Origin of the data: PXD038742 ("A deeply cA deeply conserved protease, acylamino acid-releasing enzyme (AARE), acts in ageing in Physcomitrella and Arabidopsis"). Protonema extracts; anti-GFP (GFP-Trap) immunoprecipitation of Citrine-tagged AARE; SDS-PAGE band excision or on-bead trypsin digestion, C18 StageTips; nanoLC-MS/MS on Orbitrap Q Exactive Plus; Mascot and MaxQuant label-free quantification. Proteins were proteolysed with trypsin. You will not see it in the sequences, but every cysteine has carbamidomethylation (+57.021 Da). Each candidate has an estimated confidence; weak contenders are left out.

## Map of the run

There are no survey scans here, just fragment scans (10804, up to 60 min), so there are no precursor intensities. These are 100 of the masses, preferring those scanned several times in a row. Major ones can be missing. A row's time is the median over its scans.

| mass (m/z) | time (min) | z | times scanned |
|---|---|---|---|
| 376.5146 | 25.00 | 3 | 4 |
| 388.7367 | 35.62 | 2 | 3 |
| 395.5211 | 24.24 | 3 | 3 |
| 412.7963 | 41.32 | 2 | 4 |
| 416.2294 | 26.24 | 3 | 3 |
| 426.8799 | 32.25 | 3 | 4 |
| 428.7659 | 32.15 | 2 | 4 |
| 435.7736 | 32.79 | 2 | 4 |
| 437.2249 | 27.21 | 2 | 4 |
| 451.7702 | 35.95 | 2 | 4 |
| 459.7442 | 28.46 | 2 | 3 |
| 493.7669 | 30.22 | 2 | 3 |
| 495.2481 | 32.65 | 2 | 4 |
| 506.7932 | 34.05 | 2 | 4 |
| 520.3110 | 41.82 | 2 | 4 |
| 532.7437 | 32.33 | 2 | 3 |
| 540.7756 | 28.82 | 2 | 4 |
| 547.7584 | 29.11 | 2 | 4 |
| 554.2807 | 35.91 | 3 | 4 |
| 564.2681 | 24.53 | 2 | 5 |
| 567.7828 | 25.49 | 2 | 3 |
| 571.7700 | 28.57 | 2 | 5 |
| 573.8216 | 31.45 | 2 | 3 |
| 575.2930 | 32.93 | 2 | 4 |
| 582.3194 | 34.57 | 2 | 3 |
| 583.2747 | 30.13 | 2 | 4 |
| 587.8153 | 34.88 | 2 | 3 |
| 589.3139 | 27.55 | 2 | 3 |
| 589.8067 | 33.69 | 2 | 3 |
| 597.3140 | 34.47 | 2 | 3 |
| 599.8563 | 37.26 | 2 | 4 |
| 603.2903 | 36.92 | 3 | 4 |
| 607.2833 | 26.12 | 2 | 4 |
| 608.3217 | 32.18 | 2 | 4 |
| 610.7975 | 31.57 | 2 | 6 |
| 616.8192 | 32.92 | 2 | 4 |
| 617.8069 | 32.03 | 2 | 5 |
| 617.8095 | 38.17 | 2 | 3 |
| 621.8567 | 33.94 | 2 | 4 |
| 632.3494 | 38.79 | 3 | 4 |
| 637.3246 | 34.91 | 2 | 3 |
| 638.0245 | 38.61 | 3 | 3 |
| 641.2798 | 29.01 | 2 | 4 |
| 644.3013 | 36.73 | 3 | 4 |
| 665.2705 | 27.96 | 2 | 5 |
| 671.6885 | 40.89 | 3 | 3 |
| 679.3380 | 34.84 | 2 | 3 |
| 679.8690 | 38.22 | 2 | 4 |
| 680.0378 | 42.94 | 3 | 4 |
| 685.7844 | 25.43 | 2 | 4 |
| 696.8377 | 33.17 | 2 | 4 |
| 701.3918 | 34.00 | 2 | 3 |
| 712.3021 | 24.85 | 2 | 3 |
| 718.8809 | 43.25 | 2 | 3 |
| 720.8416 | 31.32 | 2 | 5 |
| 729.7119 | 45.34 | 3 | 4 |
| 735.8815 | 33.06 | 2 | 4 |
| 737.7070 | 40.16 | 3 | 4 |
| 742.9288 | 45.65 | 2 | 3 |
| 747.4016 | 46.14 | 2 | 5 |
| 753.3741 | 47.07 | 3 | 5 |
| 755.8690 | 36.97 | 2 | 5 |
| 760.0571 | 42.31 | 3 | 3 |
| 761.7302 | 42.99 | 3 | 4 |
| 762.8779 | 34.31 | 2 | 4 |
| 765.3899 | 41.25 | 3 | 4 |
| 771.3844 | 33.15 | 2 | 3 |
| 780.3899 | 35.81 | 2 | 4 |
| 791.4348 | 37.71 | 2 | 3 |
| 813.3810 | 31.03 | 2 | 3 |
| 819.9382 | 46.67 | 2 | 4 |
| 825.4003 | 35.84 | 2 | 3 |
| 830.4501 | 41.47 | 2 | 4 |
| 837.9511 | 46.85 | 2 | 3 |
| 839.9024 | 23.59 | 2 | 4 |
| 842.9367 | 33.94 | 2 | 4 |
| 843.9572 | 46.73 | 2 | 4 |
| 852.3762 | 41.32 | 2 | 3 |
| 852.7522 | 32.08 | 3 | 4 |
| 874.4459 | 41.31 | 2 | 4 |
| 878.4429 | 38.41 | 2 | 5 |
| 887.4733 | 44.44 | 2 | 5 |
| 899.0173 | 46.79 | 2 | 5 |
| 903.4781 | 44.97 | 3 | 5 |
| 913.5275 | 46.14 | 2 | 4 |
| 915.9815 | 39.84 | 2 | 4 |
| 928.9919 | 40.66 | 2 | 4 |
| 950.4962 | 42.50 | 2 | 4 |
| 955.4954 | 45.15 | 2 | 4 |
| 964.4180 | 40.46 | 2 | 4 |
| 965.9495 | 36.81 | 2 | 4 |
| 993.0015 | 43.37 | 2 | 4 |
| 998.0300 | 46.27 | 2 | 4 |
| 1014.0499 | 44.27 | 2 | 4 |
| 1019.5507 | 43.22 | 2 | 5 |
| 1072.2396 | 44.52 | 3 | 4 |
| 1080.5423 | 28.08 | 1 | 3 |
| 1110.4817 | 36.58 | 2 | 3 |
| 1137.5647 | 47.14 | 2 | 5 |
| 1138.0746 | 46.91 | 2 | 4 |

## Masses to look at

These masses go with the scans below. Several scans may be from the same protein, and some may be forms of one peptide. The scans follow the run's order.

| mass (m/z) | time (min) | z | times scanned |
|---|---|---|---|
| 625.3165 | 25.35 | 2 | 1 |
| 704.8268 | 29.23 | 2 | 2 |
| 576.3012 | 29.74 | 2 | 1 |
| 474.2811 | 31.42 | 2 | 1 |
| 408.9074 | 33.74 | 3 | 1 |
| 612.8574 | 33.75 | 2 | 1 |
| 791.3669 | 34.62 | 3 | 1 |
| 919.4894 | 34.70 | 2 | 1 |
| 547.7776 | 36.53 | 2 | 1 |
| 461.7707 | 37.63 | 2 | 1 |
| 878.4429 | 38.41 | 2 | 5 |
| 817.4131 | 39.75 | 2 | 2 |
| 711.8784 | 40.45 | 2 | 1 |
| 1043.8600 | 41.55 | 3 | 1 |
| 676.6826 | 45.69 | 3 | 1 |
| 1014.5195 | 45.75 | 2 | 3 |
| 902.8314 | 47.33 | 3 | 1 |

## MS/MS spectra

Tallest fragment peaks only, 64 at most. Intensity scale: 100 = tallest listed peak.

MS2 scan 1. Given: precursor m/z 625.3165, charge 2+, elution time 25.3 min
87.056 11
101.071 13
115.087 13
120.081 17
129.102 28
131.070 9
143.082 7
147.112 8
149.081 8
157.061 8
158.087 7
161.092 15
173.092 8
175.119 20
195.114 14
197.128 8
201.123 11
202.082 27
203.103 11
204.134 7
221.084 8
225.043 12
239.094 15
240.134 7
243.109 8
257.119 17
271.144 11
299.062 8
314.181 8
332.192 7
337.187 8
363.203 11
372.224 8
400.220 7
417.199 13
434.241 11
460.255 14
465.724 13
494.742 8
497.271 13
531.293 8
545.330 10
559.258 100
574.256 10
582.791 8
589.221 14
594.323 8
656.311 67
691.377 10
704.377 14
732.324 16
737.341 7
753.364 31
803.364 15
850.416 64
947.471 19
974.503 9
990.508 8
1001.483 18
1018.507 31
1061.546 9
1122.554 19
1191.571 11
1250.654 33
Putative peptide: RNSSNPPPPAAAA
Confidence: near certain
Protein: Uncharacterized protein (LOC112285952, A0A2K1K6D7, Physcomitrium patens)
Ion assignments: 87.056 is immonium N; 143.082 is y2-H2O; 161.092 is y2; 195.114 is PP internal; 202.082 is NS internal; 240.134 is PAA internal; 337.187 is PPAA internal; 363.203 is PPPA internal; 400.220 is y5; 417.199 is b8-NH3^2+; 434.241 is PPPAA internal; 460.255 is PPPPA internal; 465.724 is b9-NH3^2+; 497.271 is y6; 531.293 is PPPPAA internal; 559.258 is b5; 594.323 is y7; 656.311 is b6; 691.377 is y8; 753.364 is b7; 850.416 is b8; 947.471 is b9; 990.508 is a10; 1001.483 is b10-NH3; 1018.507 is b10

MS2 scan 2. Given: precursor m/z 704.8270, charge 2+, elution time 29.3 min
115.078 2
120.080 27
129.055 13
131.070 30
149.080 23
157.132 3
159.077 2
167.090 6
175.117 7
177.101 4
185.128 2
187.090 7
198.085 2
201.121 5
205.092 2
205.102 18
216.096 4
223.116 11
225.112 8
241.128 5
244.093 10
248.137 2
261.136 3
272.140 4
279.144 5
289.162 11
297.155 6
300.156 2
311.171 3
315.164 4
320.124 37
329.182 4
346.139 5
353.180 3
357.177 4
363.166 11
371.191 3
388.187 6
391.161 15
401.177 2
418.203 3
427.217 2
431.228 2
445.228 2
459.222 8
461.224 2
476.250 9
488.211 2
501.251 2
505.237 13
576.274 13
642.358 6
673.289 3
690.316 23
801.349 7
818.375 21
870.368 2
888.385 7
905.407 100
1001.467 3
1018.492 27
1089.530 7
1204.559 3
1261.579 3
Putative peptide: FGDALSQNASENR
Confidence: near certain
Protein: Eukaryotic translation initiation factor 3 subunit G (LOC112286239, A9SGZ9, Physcomitrium patens)
Ion assignments: 120.080 is immonium F; 157.132 is AL-CO internal; 159.077 is AS internal; 175.117 is y1; 177.101 is a2; 185.128 is AL internal; 198.085 is SQ-H2O internal; 216.096 is SQ internal; 244.093 is EN internal; 289.162 is y2; 300.156 is DAL internal; 311.171 is LSQ-H2O internal; 320.124 is b3; 329.182 is LSQ internal; 357.177 is GDAL internal; 363.166 is a4; 391.161 is b4; 401.177 is y3-NH3; 418.203 is y3; 488.211 is y4-NH3; 505.237 is y4; 576.274 is y5; 673.289 is y6-NH3; 690.316 is y6; 801.349 is y7-NH3; 818.375 is y7; 888.385 is y8-NH3; 905.407 is y8; 1001.467 is y9-NH3; 1018.492 is y9; 1089.530 is y10; 1204.559 is y11; 1261.579 is y12

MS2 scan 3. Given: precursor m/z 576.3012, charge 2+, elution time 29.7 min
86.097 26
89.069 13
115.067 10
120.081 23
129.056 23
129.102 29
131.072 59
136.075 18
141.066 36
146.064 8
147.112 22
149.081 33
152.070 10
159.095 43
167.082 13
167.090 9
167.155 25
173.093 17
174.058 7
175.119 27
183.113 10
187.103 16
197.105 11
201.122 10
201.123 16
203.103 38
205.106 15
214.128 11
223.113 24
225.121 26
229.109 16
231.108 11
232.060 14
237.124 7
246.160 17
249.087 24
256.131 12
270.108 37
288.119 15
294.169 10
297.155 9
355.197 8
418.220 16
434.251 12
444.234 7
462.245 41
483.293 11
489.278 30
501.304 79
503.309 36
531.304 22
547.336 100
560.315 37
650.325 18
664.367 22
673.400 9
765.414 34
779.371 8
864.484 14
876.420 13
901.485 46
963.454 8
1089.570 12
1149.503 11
Putative peptide: GTEVTYPGTVK
Confidence: near certain
Protein: MHD domain-containing protein (LOC112277511, A9T8E7, Physcomitrium patens)
Ion assignments: 129.102 is y1-H2O; 136.075 is immonium Y; 141.066 is b2-H2O; 147.112 is y1; 256.131 is PGT internal; 270.108 is b3-H2O; 288.119 is b3; 355.197 is PGTV internal; 483.293 is y5-H2O; 501.304 is y5; 664.367 is y6; 765.414 is y7; 864.484 is y8

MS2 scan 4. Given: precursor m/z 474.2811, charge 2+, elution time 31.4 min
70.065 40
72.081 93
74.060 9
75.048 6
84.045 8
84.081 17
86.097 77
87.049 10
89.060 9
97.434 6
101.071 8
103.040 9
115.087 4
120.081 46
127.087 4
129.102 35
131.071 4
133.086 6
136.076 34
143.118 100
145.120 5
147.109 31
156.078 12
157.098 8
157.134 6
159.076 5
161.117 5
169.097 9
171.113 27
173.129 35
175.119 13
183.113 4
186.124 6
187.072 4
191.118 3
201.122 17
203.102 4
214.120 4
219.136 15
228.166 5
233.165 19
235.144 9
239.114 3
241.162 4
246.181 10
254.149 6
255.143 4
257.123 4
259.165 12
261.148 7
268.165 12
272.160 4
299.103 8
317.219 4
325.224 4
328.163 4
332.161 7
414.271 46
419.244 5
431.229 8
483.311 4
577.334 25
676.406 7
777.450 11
Putative peptide: AVTVYPAVK
Confidence: near certain
Protein: MHD domain-containing protein (LOC112277511, A9T8E7, Physcomitrium patens)
Ion assignments: 70.065 is immonium P; 72.081 is immonium V; 74.060 is immonium T; 84.081 is immonium K-NH3; 129.102 is y1-H2O; 136.076 is immonium Y; 143.118 is a2; 169.097 is PA internal; 171.113 is b2; 173.129 is VT-CO internal; 183.113 is VT-H2O internal; 201.122 is VT internal; 246.181 is y2; 254.149 is b3-H2O; 268.165 is PAV internal; 272.160 is b3; 317.219 is y3; 332.161 is YPA internal; 414.271 is y4; 431.229 is VYPA internal; 577.334 is y5; 676.406 is y6; 777.450 is y7

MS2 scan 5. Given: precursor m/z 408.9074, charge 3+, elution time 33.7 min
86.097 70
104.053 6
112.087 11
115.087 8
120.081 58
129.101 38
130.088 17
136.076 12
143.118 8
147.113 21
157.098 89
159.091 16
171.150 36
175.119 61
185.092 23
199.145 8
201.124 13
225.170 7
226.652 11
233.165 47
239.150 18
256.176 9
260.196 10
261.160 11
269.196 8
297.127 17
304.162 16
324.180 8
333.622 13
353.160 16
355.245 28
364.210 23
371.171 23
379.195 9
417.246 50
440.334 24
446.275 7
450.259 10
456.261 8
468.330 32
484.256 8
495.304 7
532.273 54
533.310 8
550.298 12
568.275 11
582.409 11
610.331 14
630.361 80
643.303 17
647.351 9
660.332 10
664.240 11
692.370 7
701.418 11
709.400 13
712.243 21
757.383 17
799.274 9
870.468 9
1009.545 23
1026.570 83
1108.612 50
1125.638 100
Putative peptide: VVRIPQDLER
Confidence: near certain
Protein: Uncharacterized protein (LOC112292617, A0A2K1JD40, Physcomitrium patens)
Ion assignments: 86.097 is immonium L/I; 112.087 is immonium R-NH3; 171.150 is a2; 175.119 is y1; 199.145 is b2; 256.176 is VR internal; 304.162 is y2; 355.245 is b3; 379.195 is y6^2+; 417.246 is y3; 440.334 is a4; 468.330 is b4; 495.304 is RIPQ internal; 532.273 is y4; 643.303 is y5-NH3; 660.332 is y5; 757.383 is y6; 870.468 is y7; 1009.545 is y8-NH3; 1026.570 is y8; 1108.612 is y9-NH3; 1125.638 is y9

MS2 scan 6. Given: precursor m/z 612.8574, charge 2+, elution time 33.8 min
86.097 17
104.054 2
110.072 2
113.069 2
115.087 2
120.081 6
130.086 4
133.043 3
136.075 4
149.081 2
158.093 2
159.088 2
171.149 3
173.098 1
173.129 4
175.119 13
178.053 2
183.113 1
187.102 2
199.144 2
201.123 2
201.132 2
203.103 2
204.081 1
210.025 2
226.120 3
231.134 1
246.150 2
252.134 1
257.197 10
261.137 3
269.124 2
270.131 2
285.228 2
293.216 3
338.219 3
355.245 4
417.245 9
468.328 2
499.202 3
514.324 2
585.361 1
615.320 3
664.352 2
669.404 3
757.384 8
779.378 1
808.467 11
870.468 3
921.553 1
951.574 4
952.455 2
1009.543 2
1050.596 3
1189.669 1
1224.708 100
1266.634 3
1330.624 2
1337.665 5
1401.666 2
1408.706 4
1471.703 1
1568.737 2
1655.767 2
The same neutral mass as scan 5, at another charge and at about the same time. Shared peaks include that scan's b2, b3, b4, y1, y3, y6 and y7.
Putative peptide: VVRIPQDLER
Confidence: near certain
Protein: Uncharacterized protein (LOC112292617, A0A2K1JD40, Physcomitrium patens)
Ion assignments: 86.097 is immonium L/I; 158.093 is y1-NH3; 171.149 is a2; 175.119 is y1; 199.144 is b2; 338.219 is b3-NH3; 355.245 is b3; 417.245 is y3; 468.328 is b4; 757.384 is y6; 808.467 is b7; 870.468 is y7; 921.553 is b8; 1009.543 is y8-NH3; 1050.596 is b9; 1224.708 is prec

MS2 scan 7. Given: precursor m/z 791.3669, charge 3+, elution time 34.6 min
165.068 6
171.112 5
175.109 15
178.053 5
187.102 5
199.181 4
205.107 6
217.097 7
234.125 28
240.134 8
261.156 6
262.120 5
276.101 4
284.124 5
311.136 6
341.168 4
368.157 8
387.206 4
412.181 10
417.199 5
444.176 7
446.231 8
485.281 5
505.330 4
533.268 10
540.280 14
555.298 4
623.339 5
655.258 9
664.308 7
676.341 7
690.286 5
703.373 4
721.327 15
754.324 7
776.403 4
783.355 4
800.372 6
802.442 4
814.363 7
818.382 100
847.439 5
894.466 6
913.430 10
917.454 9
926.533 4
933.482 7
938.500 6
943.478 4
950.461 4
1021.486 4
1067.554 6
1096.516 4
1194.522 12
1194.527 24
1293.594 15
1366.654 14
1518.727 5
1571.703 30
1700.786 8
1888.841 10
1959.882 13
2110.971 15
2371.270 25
Putative peptide: NFPGAGEKPPTDEDVPGMSGGAGGK
Confidence: very likely
Protein: Eukaryotic translation initiation factor 3 subunit G (LOC112286239, A9SGZ9, Physcomitrium patens)
Ion assignments: 234.125 is a2; 261.156 is y3; 262.120 is b2; 276.101 is GMS internal; 412.181 is PGAGE internal; 533.268 is y7; 540.280 is PGAGEK internal; 655.258 is PPTDED internal; 664.308 is y8; 721.327 is y9; 800.372 is y10-H2O; 818.382 is y10; 917.454 is y11; 1571.703 is y17; 2110.971 is y23

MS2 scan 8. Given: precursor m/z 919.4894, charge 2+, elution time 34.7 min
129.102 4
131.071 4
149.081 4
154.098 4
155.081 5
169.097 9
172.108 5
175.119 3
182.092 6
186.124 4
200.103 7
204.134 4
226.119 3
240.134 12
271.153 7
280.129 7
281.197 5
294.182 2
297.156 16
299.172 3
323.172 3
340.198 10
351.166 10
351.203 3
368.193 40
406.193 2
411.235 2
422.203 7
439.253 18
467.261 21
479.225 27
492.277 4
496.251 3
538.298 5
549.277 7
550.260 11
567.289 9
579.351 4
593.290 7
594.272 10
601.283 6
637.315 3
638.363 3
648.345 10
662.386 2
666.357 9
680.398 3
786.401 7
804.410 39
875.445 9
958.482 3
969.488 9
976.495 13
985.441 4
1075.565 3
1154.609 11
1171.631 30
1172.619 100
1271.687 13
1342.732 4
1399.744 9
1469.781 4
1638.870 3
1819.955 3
Putative peptide: none found
Some peaks fit a peptide that may have been co-isolated: QAPAAGAVPVTAPITSSNGK (2+, m/z 919.00): 200.103 is b2; 204.134 is y2; 297.156 is b3; 368.193 is b4; 496.251 is b6; 567.289 is b7; 593.290 is y6; 666.357 is b8; 1171.631 is y12

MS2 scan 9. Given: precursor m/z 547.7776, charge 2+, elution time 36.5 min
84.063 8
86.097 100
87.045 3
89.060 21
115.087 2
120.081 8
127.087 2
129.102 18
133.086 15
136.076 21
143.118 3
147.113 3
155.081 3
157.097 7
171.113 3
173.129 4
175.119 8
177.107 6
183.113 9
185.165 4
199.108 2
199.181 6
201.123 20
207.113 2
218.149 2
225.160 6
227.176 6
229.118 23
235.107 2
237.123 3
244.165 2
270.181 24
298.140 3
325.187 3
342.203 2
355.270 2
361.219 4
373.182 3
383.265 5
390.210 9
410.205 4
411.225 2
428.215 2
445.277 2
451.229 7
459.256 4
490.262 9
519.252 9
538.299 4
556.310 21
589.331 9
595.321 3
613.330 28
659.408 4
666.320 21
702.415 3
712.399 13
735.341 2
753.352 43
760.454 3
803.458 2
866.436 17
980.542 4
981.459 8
Putative peptide: LDLSFENTR
Confidence: near certain
Protein: Uncharacterized protein (LOC112292617, A0A2K1JD40, Physcomitrium patens)
Ion assignments: 86.097 is immonium L/I; 120.081 is immonium F; 175.119 is y1; 201.123 is a2; 207.113 is SF-CO internal; 229.118 is b2; 235.107 is SF internal; 342.203 is b3; 373.182 is y3-NH3; 390.210 is y3; 411.225 is b4-H2O; 519.252 is y4; 666.320 is y5; 735.341 is y6-H2O; 753.352 is y6; 866.436 is y7; 981.459 is y8
Further peaks fit a co-eluting peptide: GVLLVGPPGTGK (2+, m/z 547.83): 147.113 is y1; 157.097 is b2; 270.181 is b3; 383.265 is b4; 459.256 is y5; 556.310 is y6; 613.330 is y7; 712.399 is y8

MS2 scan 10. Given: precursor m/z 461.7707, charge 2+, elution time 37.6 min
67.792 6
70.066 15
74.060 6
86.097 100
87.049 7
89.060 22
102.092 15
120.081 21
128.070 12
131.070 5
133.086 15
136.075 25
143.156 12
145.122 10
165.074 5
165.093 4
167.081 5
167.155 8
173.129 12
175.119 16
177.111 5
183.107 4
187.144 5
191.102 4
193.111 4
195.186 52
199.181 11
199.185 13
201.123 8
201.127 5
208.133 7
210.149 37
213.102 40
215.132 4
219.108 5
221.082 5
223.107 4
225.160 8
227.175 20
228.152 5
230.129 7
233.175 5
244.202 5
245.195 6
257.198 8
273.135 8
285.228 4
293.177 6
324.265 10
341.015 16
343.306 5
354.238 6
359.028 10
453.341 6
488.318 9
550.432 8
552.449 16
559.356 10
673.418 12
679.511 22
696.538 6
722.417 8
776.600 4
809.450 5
Putative peptide: ISYASILR
Confidence: near certain
Protein: Uncharacterized protein (LOC112285952, A0A2K1K6D7, Physcomitrium patens)
Ion assignments: 86.097 is immonium L/I; 136.075 is immonium Y; 173.129 is a2; 175.119 is y1; 201.123 is b2; 488.318 is y4; 559.356 is y5; 722.417 is y6; 809.450 is y7

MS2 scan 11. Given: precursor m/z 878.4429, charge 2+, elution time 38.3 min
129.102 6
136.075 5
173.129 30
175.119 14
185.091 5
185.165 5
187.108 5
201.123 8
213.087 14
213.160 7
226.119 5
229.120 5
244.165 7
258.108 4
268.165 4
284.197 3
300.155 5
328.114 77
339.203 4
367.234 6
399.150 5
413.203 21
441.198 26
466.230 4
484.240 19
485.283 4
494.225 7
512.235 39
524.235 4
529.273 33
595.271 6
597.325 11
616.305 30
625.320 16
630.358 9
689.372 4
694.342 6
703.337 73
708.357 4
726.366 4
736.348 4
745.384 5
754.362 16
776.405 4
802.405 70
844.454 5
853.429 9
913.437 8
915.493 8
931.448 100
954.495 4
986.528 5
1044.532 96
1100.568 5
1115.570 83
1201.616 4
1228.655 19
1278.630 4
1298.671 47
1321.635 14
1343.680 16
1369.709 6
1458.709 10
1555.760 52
Putative peptide: TVPDDLALEVSSPGAER
Confidence: near certain
Protein: Uncharacterized protein (LOC112292617, A0A2K1JD40, Physcomitrium patens)
Ion assignments: 173.129 is a2; 175.119 is y1; 185.091 is SP internal; 187.108 is VS internal; 201.123 is b2; 213.087 is PD internal; 226.119 is PGA internal; 229.120 is DL internal; 258.108 is GAE internal; 300.155 is DLA internal; 328.114 is PDD internal; 413.203 is b4; 441.198 is PDDL internal; 466.230 is y9^2+; 512.235 is PDDLA internal; 529.273 is y5; 616.305 is y6; 625.320 is PDDLAL internal; 694.342 is b7-H2O; 703.337 is y7; 802.405 is y8; 913.437 is y9-H2O; 931.448 is y9; 1044.532 is y10; 1115.570 is y11; 1228.655 is y12; 1343.680 is y13; 1458.709 is y14; 1555.760 is y15

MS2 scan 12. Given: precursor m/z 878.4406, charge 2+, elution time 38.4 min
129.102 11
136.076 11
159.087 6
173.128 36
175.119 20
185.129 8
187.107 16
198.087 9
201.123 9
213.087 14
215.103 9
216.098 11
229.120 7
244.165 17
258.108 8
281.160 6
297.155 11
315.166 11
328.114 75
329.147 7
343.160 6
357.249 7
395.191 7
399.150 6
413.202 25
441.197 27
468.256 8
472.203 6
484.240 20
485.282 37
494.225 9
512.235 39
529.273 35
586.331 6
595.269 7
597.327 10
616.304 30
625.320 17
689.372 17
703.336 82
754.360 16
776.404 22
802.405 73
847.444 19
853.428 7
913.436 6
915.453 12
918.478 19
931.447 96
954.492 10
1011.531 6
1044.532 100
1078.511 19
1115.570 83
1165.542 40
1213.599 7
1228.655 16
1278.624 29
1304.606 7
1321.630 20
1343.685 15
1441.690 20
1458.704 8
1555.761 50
Same precursor as scan 11 and at about the same time. The peaks in common include that scan's y8, y9, y10, y11, y12, y13, y14 and y15.
Putative peptide: TVPDDLALEVSSPGAER
Confidence: near certain
Protein: Uncharacterized protein (LOC112292617, A0A2K1JD40, Physcomitrium patens)
Ion assignments: 173.128 is a2; 175.119 is y1; 185.129 is LA internal; 187.107 is VS internal; 201.123 is b2; 213.087 is PD internal; 229.120 is DL internal; 258.108 is GAE internal; 328.114 is PDD internal; 329.147 is SSPG internal; 395.191 is b4-H2O; 413.202 is b4; 441.197 is PDDL internal; 512.235 is PDDLA internal; 529.273 is y5; 616.304 is y6; 625.320 is PDDLAL internal; 703.336 is y7; 802.405 is y8; 913.436 is y9-H2O; 931.447 is y9; 1044.532 is y10; 1115.570 is y11; 1228.655 is y12; 1343.685 is y13; 1441.690 is y14-NH3; 1458.704 is y14; 1555.761 is y15

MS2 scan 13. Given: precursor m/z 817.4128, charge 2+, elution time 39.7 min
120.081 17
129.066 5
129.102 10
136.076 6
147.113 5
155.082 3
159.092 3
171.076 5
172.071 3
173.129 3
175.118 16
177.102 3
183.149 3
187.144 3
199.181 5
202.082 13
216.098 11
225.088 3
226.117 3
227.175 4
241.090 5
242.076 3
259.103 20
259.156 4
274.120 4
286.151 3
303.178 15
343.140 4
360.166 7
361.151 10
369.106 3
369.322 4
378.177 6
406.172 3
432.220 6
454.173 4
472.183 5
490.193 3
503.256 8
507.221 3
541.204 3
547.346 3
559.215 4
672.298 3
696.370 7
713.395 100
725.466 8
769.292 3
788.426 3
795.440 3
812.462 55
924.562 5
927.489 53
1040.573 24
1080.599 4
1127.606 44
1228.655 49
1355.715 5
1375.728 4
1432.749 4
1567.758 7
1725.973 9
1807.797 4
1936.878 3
Putative peptide: SNGFTSLDVPIAEQR
Confidence: near certain
Protein: MHD domain-containing protein (LOC112277511, A9T8E7, Physcomitrium patens)
Ion assignments: 120.081 is immonium F; 172.071 is NG internal; 175.118 is y1; 202.082 is b2; 241.090 is b3-H2O; 242.076 is b3-NH3; 259.103 is b3; 286.151 is y2-NH3; 303.178 is y2; 378.177 is a4; 406.172 is b4; 432.220 is y3; 490.193 is b5-NH3; 503.256 is y4; 507.221 is b5; 696.370 is y6-NH3; 713.395 is y6; 795.440 is y7-NH3; 812.462 is y7; 927.489 is y8; 1040.573 is y9; 1127.606 is y10; 1228.655 is y11; 1375.728 is y12; 1432.749 is y13

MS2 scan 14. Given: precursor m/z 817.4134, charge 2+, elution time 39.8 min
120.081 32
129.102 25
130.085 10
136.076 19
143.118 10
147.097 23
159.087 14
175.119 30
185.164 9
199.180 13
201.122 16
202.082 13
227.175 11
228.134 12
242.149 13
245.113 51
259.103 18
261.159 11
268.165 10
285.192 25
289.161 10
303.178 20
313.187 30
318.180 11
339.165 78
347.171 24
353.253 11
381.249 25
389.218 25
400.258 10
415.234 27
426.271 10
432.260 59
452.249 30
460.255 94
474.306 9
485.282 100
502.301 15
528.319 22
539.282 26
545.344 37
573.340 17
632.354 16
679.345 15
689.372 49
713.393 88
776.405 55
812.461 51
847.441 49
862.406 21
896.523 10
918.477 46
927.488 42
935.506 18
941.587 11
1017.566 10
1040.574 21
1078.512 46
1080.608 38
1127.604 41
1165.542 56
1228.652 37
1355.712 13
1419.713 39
The same precursor as scan 13 and at about the same time. Recurring here: that scan's y1, y2, y6, y7, y8, y9, y10 and y11.
Putative peptide: SNGFTSLDVPIAEQR
Confidence: near certain
Protein: MHD domain-containing protein (LOC112277511, A9T8E7, Physcomitrium patens)
Ion assignments: 120.081 is immonium F; 175.119 is y1; 202.082 is b2; 259.103 is b3; 303.178 is y2; 381.249 is VPIA internal; 539.282 is PIAEQ internal; 713.393 is y6; 812.461 is y7; 927.488 is y8; 1040.574 is y9; 1127.604 is y10; 1228.652 is y11

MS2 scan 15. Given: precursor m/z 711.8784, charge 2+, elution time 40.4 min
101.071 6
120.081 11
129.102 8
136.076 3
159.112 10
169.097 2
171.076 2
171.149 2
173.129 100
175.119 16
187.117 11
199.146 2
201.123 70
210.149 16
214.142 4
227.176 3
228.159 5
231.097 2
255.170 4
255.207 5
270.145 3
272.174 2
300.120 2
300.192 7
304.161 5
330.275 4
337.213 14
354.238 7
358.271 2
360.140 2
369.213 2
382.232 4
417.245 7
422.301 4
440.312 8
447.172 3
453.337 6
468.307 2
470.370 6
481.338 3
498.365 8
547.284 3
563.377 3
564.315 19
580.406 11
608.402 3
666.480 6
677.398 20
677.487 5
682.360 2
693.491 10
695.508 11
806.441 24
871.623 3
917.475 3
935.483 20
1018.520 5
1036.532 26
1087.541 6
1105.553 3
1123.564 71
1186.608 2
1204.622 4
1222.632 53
Putative peptide: TVVSTEEIFLER
Confidence: near certain
Protein: Eukaryotic translation initiation factor 3 subunit G (LOC112286239, A9SGZ9, Physcomitrium patens)
Ion assignments: 120.081 is immonium F; 171.149 is VV-CO internal; 173.129 is a2; 175.119 is y1; 199.146 is VV internal; 201.123 is b2; 231.097 is TE internal; 300.192 is b3; 304.161 is y2; 360.140 is TEE internal; 369.213 is b4-H2O; 417.245 is y3; 447.172 is STEE internal; 547.284 is y4-NH3; 564.315 is y4; 677.398 is y5; 806.441 is y6; 917.475 is y7-H2O; 935.483 is y7; 1018.520 is y8-H2O; 1036.532 is y8; 1105.553 is y9-H2O; 1123.564 is y9; 1204.622 is y10-H2O; 1222.632 is y10

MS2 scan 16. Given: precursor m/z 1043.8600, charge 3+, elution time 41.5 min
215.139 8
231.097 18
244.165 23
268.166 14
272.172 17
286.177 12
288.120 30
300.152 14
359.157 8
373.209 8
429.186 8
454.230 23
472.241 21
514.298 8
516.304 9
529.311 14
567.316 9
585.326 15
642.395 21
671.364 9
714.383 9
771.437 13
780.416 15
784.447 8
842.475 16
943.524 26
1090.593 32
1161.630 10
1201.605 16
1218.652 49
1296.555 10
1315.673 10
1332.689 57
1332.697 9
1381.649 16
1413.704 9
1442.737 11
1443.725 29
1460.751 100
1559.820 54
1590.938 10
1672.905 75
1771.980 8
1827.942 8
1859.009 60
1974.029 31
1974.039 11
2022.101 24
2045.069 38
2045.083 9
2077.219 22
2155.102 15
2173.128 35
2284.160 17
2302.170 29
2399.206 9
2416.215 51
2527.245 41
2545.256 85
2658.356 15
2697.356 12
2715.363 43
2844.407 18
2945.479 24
Putative peptide: AITEGIENEQADSVLVQNGAFTAEIREPK
Confidence: near certain
Protein: Uncharacterized protein (LOC112292617, A0A2K1JD40, Physcomitrium patens)
Ion assignments: 215.139 is IT internal; 231.097 is TE internal; 244.165 is y2; 268.166 is b3-H2O; 286.177 is b3; 288.120 is TEG internal; 373.209 is y3; 454.230 is b5-H2O; 472.241 is b5; 529.311 is y4; 567.316 is b6-H2O; 585.326 is b6; 642.395 is y5; 771.437 is y6; 780.416 is y14^2+; 842.475 is y7; 943.524 is y8; 1090.593 is y9; 1161.630 is y10; 1218.652 is y11; 1315.673 is y12-NH3; 1332.689 is y12; 1413.704 is y26-H2O^2+; 1442.737 is y13-H2O; 1443.725 is b27^2+; 1460.751 is y13; 1559.820 is y14; 1672.905 is y15; 1771.980 is y16; 1859.009 is y17; 1974.029 is y18; 2045.069 is y19; 2155.102 is y20-H2O; 2173.128 is y20; 2284.160 is y21-H2O; 2302.170 is y21; 2399.206 is y22-NH3; 2416.215 is y22; 2527.245 is y23-H2O; 2545.256 is y23; 2658.356 is y24; 2697.356 is y25-H2O; 2715.363 is y25; 2844.407 is y26; 2945.479 is y27

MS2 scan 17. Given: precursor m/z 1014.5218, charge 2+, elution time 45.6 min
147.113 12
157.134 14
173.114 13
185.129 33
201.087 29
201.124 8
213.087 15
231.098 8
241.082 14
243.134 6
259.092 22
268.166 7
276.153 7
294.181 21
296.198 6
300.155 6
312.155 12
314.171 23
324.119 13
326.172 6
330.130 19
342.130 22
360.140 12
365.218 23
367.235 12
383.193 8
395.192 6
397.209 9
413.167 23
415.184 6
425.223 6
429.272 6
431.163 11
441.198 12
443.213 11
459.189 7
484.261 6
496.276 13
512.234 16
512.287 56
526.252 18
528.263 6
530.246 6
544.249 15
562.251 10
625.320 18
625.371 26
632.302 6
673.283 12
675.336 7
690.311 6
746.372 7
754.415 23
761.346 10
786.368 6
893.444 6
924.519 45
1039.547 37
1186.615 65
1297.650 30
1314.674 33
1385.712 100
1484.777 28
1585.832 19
Putative peptide: LAEETVAQFDGLEIFAFK
Confidence: near certain
Protein: Uncharacterized protein (LOC112292617, A0A2K1JD40, Physcomitrium patens)
Ion assignments: 147.113 is y1; 157.134 is a2; 185.129 is b2; 201.087 is AE internal; 201.124 is TV internal; 213.087 is ET-H2O internal; 231.098 is ET internal; 241.082 is EE-H2O internal; 243.134 is LE internal; 259.092 is EE internal; 294.181 is y2; 300.155 is GLE internal; 314.171 is b3; 330.130 is AEE internal; 342.130 is EET-H2O internal; 360.140 is EET internal; 365.218 is y3; 415.184 is DGLE internal; 443.213 is b4; 512.287 is y4; 526.252 is b5-H2O; 625.320 is b6-H2O; 625.371 is y5; 754.415 is y6; 924.519 is y8; 1039.547 is y9; 1186.615 is y10; 1297.650 is y11-NH3; 1314.674 is y11; 1385.712 is y12; 1484.777 is y13; 1585.832 is y14

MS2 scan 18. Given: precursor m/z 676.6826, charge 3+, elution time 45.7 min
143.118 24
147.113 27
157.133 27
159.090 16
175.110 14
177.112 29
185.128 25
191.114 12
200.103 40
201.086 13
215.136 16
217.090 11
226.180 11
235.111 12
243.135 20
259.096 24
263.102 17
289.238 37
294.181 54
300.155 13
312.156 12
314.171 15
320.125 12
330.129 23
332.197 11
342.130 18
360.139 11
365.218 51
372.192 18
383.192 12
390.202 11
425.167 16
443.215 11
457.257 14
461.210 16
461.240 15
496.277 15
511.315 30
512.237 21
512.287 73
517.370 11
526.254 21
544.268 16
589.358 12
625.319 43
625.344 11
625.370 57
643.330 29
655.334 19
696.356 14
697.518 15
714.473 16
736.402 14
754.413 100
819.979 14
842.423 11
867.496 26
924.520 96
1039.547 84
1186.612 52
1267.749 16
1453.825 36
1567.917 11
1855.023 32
The same neutral mass as scan 17, at another charge and at about the same time. Shared peaks include scan 17's y2, y3, y4, y5, y6, y8, y9 and y10.
Putative peptide: LAEETVAQFDGLEIFAFK
Confidence: near certain
Protein: Uncharacterized protein (LOC112292617, A0A2K1JD40, Physcomitrium patens)
Ion assignments: 147.113 is y1; 157.133 is a2; 185.128 is b2; 200.103 is AQ internal; 201.086 is AE internal; 243.135 is LE internal; 263.102 is FD internal; 294.181 is y2; 300.155 is GLE internal; 314.171 is b3; 320.125 is FDG internal; 330.129 is AEE internal; 332.197 is IFA internal; 342.130 is EET-H2O internal; 360.139 is EET internal; 365.218 is y3; 372.192 is EIF-H2O internal; 390.202 is EIF internal; 443.215 is b4; 461.240 is EIFA internal; 512.287 is y4; 526.254 is b5-H2O; 625.319 is b6-H2O; 625.370 is y5; 643.330 is b6; 696.356 is b7-H2O; 736.402 is y6-H2O; 754.413 is y6; 842.423 is b8; 867.496 is y7; 924.520 is y8; 1039.547 is y9; 1186.612 is y10

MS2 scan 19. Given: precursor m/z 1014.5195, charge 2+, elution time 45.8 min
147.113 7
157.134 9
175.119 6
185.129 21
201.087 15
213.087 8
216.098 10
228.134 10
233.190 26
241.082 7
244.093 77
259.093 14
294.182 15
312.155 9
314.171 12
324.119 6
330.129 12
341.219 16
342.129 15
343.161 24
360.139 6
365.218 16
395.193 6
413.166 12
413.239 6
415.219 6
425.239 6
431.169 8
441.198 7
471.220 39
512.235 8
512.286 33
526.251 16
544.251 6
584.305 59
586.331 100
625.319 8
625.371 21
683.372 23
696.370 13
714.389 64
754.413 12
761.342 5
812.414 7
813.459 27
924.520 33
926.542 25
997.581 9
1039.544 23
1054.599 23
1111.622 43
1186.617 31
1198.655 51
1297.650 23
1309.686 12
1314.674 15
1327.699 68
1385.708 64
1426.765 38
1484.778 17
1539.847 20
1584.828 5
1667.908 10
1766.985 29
Same neutral mass as scan 18, in a different charge state and at about the same time. The peaks in common include scan 18's y2, y3, y4, y5, y6, y8, y9 and y10.
Putative peptide: LAEETVAQFDGLEIFAFK
Confidence: near certain
Protein: Uncharacterized protein (LOC112292617, A0A2K1JD40, Physcomitrium patens)
Ion assignments: 147.113 is y1; 157.134 is a2; 185.129 is b2; 294.182 is y2; 314.171 is b3; 330.129 is AEE internal; 342.129 is EET-H2O internal; 360.139 is EET internal; 365.218 is y3; 413.239 is GLEI internal; 512.286 is y4; 526.251 is b5-H2O; 625.319 is b6-H2O; 625.371 is y5; 754.413 is y6; 924.520 is y8; 1039.544 is y9; 1186.617 is y10; 1297.650 is y11-NH3; 1314.674 is y11; 1385.708 is y12; 1484.778 is y13

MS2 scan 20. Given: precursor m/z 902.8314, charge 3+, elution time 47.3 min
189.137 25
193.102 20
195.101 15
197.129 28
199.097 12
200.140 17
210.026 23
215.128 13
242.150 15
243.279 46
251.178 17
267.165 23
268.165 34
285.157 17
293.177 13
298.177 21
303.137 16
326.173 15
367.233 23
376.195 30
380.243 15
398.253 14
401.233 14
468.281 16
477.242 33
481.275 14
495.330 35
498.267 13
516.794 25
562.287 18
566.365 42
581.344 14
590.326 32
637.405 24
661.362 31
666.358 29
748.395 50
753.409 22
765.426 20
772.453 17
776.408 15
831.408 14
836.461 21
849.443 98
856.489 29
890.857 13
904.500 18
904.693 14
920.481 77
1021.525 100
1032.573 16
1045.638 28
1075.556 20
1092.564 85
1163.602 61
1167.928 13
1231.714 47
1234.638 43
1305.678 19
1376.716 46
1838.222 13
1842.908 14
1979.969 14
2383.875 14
Putative peptide: AKPVAVPVAAAANAVAAAAATATSAITGGSR
Confidence: near certain
Protein: MHD domain-containing protein (LOC112277511, A9T8E7, Physcomitrium patens)
Ion assignments: 197.129 is PV internal; 200.140 is b2; 242.150 is VAA internal; 268.165 is PVA internal; 285.157 is NAV internal; 367.233 is PVAV internal; 376.195 is y4; 477.242 is y5; 481.275 is PVAAAA internal; 566.365 is b6; 590.326 is y6; 661.362 is y7; 748.395 is y8; 772.453 is b18^2+; 836.461 is y29^3+; 849.443 is y9; 920.481 is y10; 1021.525 is y11; 1092.564 is y12; 1163.602 is y13; 1231.714 is b14; 1234.638 is y14; 1305.678 is y15; 1376.716 is y16

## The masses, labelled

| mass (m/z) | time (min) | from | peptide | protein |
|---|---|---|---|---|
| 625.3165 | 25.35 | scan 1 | RNSSNPPPPAAAA | Uncharacterized protein (A0A2K1K6D7) |
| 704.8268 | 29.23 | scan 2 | FGDALSQNASENR | Eukaryotic translation initiation factor 3 subunit G (A9SGZ9) |
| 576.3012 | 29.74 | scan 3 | GTEVTYPGTVK | MHD domain-containing protein (A9T8E7) |
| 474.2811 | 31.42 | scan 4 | AVTVYPAVK | MHD domain-containing protein (A9T8E7) |
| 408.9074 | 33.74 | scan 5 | VVRIPQDLER | Uncharacterized protein (A0A2K1JD40) |
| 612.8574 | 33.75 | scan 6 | VVRIPQDLER | Uncharacterized protein (A0A2K1JD40) |
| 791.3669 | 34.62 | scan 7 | NFPGAGEKPPTDEDVPGMSGGAGGK | Eukaryotic translation initiation factor 3 subunit G (A9SGZ9) |
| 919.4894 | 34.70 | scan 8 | unlabelled | - |
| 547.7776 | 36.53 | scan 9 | LDLSFENTR | Uncharacterized protein (A0A2K1JD40) |
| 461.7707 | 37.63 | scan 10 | ISYASILR | Uncharacterized protein (A0A2K1K6D7) |
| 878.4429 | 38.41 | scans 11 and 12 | TVPDDLALEVSSPGAER | Uncharacterized protein (A0A2K1JD40) |
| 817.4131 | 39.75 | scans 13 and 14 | SNGFTSLDVPIAEQR | MHD domain-containing protein (A9T8E7) |
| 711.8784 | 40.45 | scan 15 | TVVSTEEIFLER | Eukaryotic translation initiation factor 3 subunit G (A9SGZ9) |
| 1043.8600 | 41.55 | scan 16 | AITEGIENEQADSVLVQNGAFTAEIREPK | Uncharacterized protein (A0A2K1JD40) |
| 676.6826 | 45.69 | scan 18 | LAEETVAQFDGLEIFAFK | Uncharacterized protein (A0A2K1JD40) |
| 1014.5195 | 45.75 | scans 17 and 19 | LAEETVAQFDGLEIFAFK | Uncharacterized protein (A0A2K1JD40) |
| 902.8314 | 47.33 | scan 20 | AKPVAVPVAAAANAVAAAAATATSAITGGSR | MHD domain-containing protein (A9T8E7) |

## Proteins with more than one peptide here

- Scans 1 and 10: 2 peptides of Uncharacterized protein (LOC112285952, A0A2K1K6D7, Physcomitrium patens). These scans cover residues 253-260 and 474-486 of its 486 residues.
- Scans 2, 7 and 15: 3 peptides of Eukaryotic translation initiation factor 3 subunit G (LOC112286239, A9SGZ9, Physcomitrium patens). These scans cover residues 79-103 and 154-178 of its 288 residues.
- Scans 3, 4, 13, 14 and 20: 4 peptides of MHD domain-containing protein (LOC112277511, A9T8E7, Physcomitrium patens). These scans cover residues 206-236, 273-287, 479-489 and 560-568 of its 600 residues.
- Scans 5, 6, 9, 11, 12, 16, 17, 18 and 19: 5 peptides of Uncharacterized protein (LOC112292617, A0A2K1JD40, Physcomitrium patens). These scans cover residues 182-210, 342-359, 405-431 and 498-506 of its 514 residues.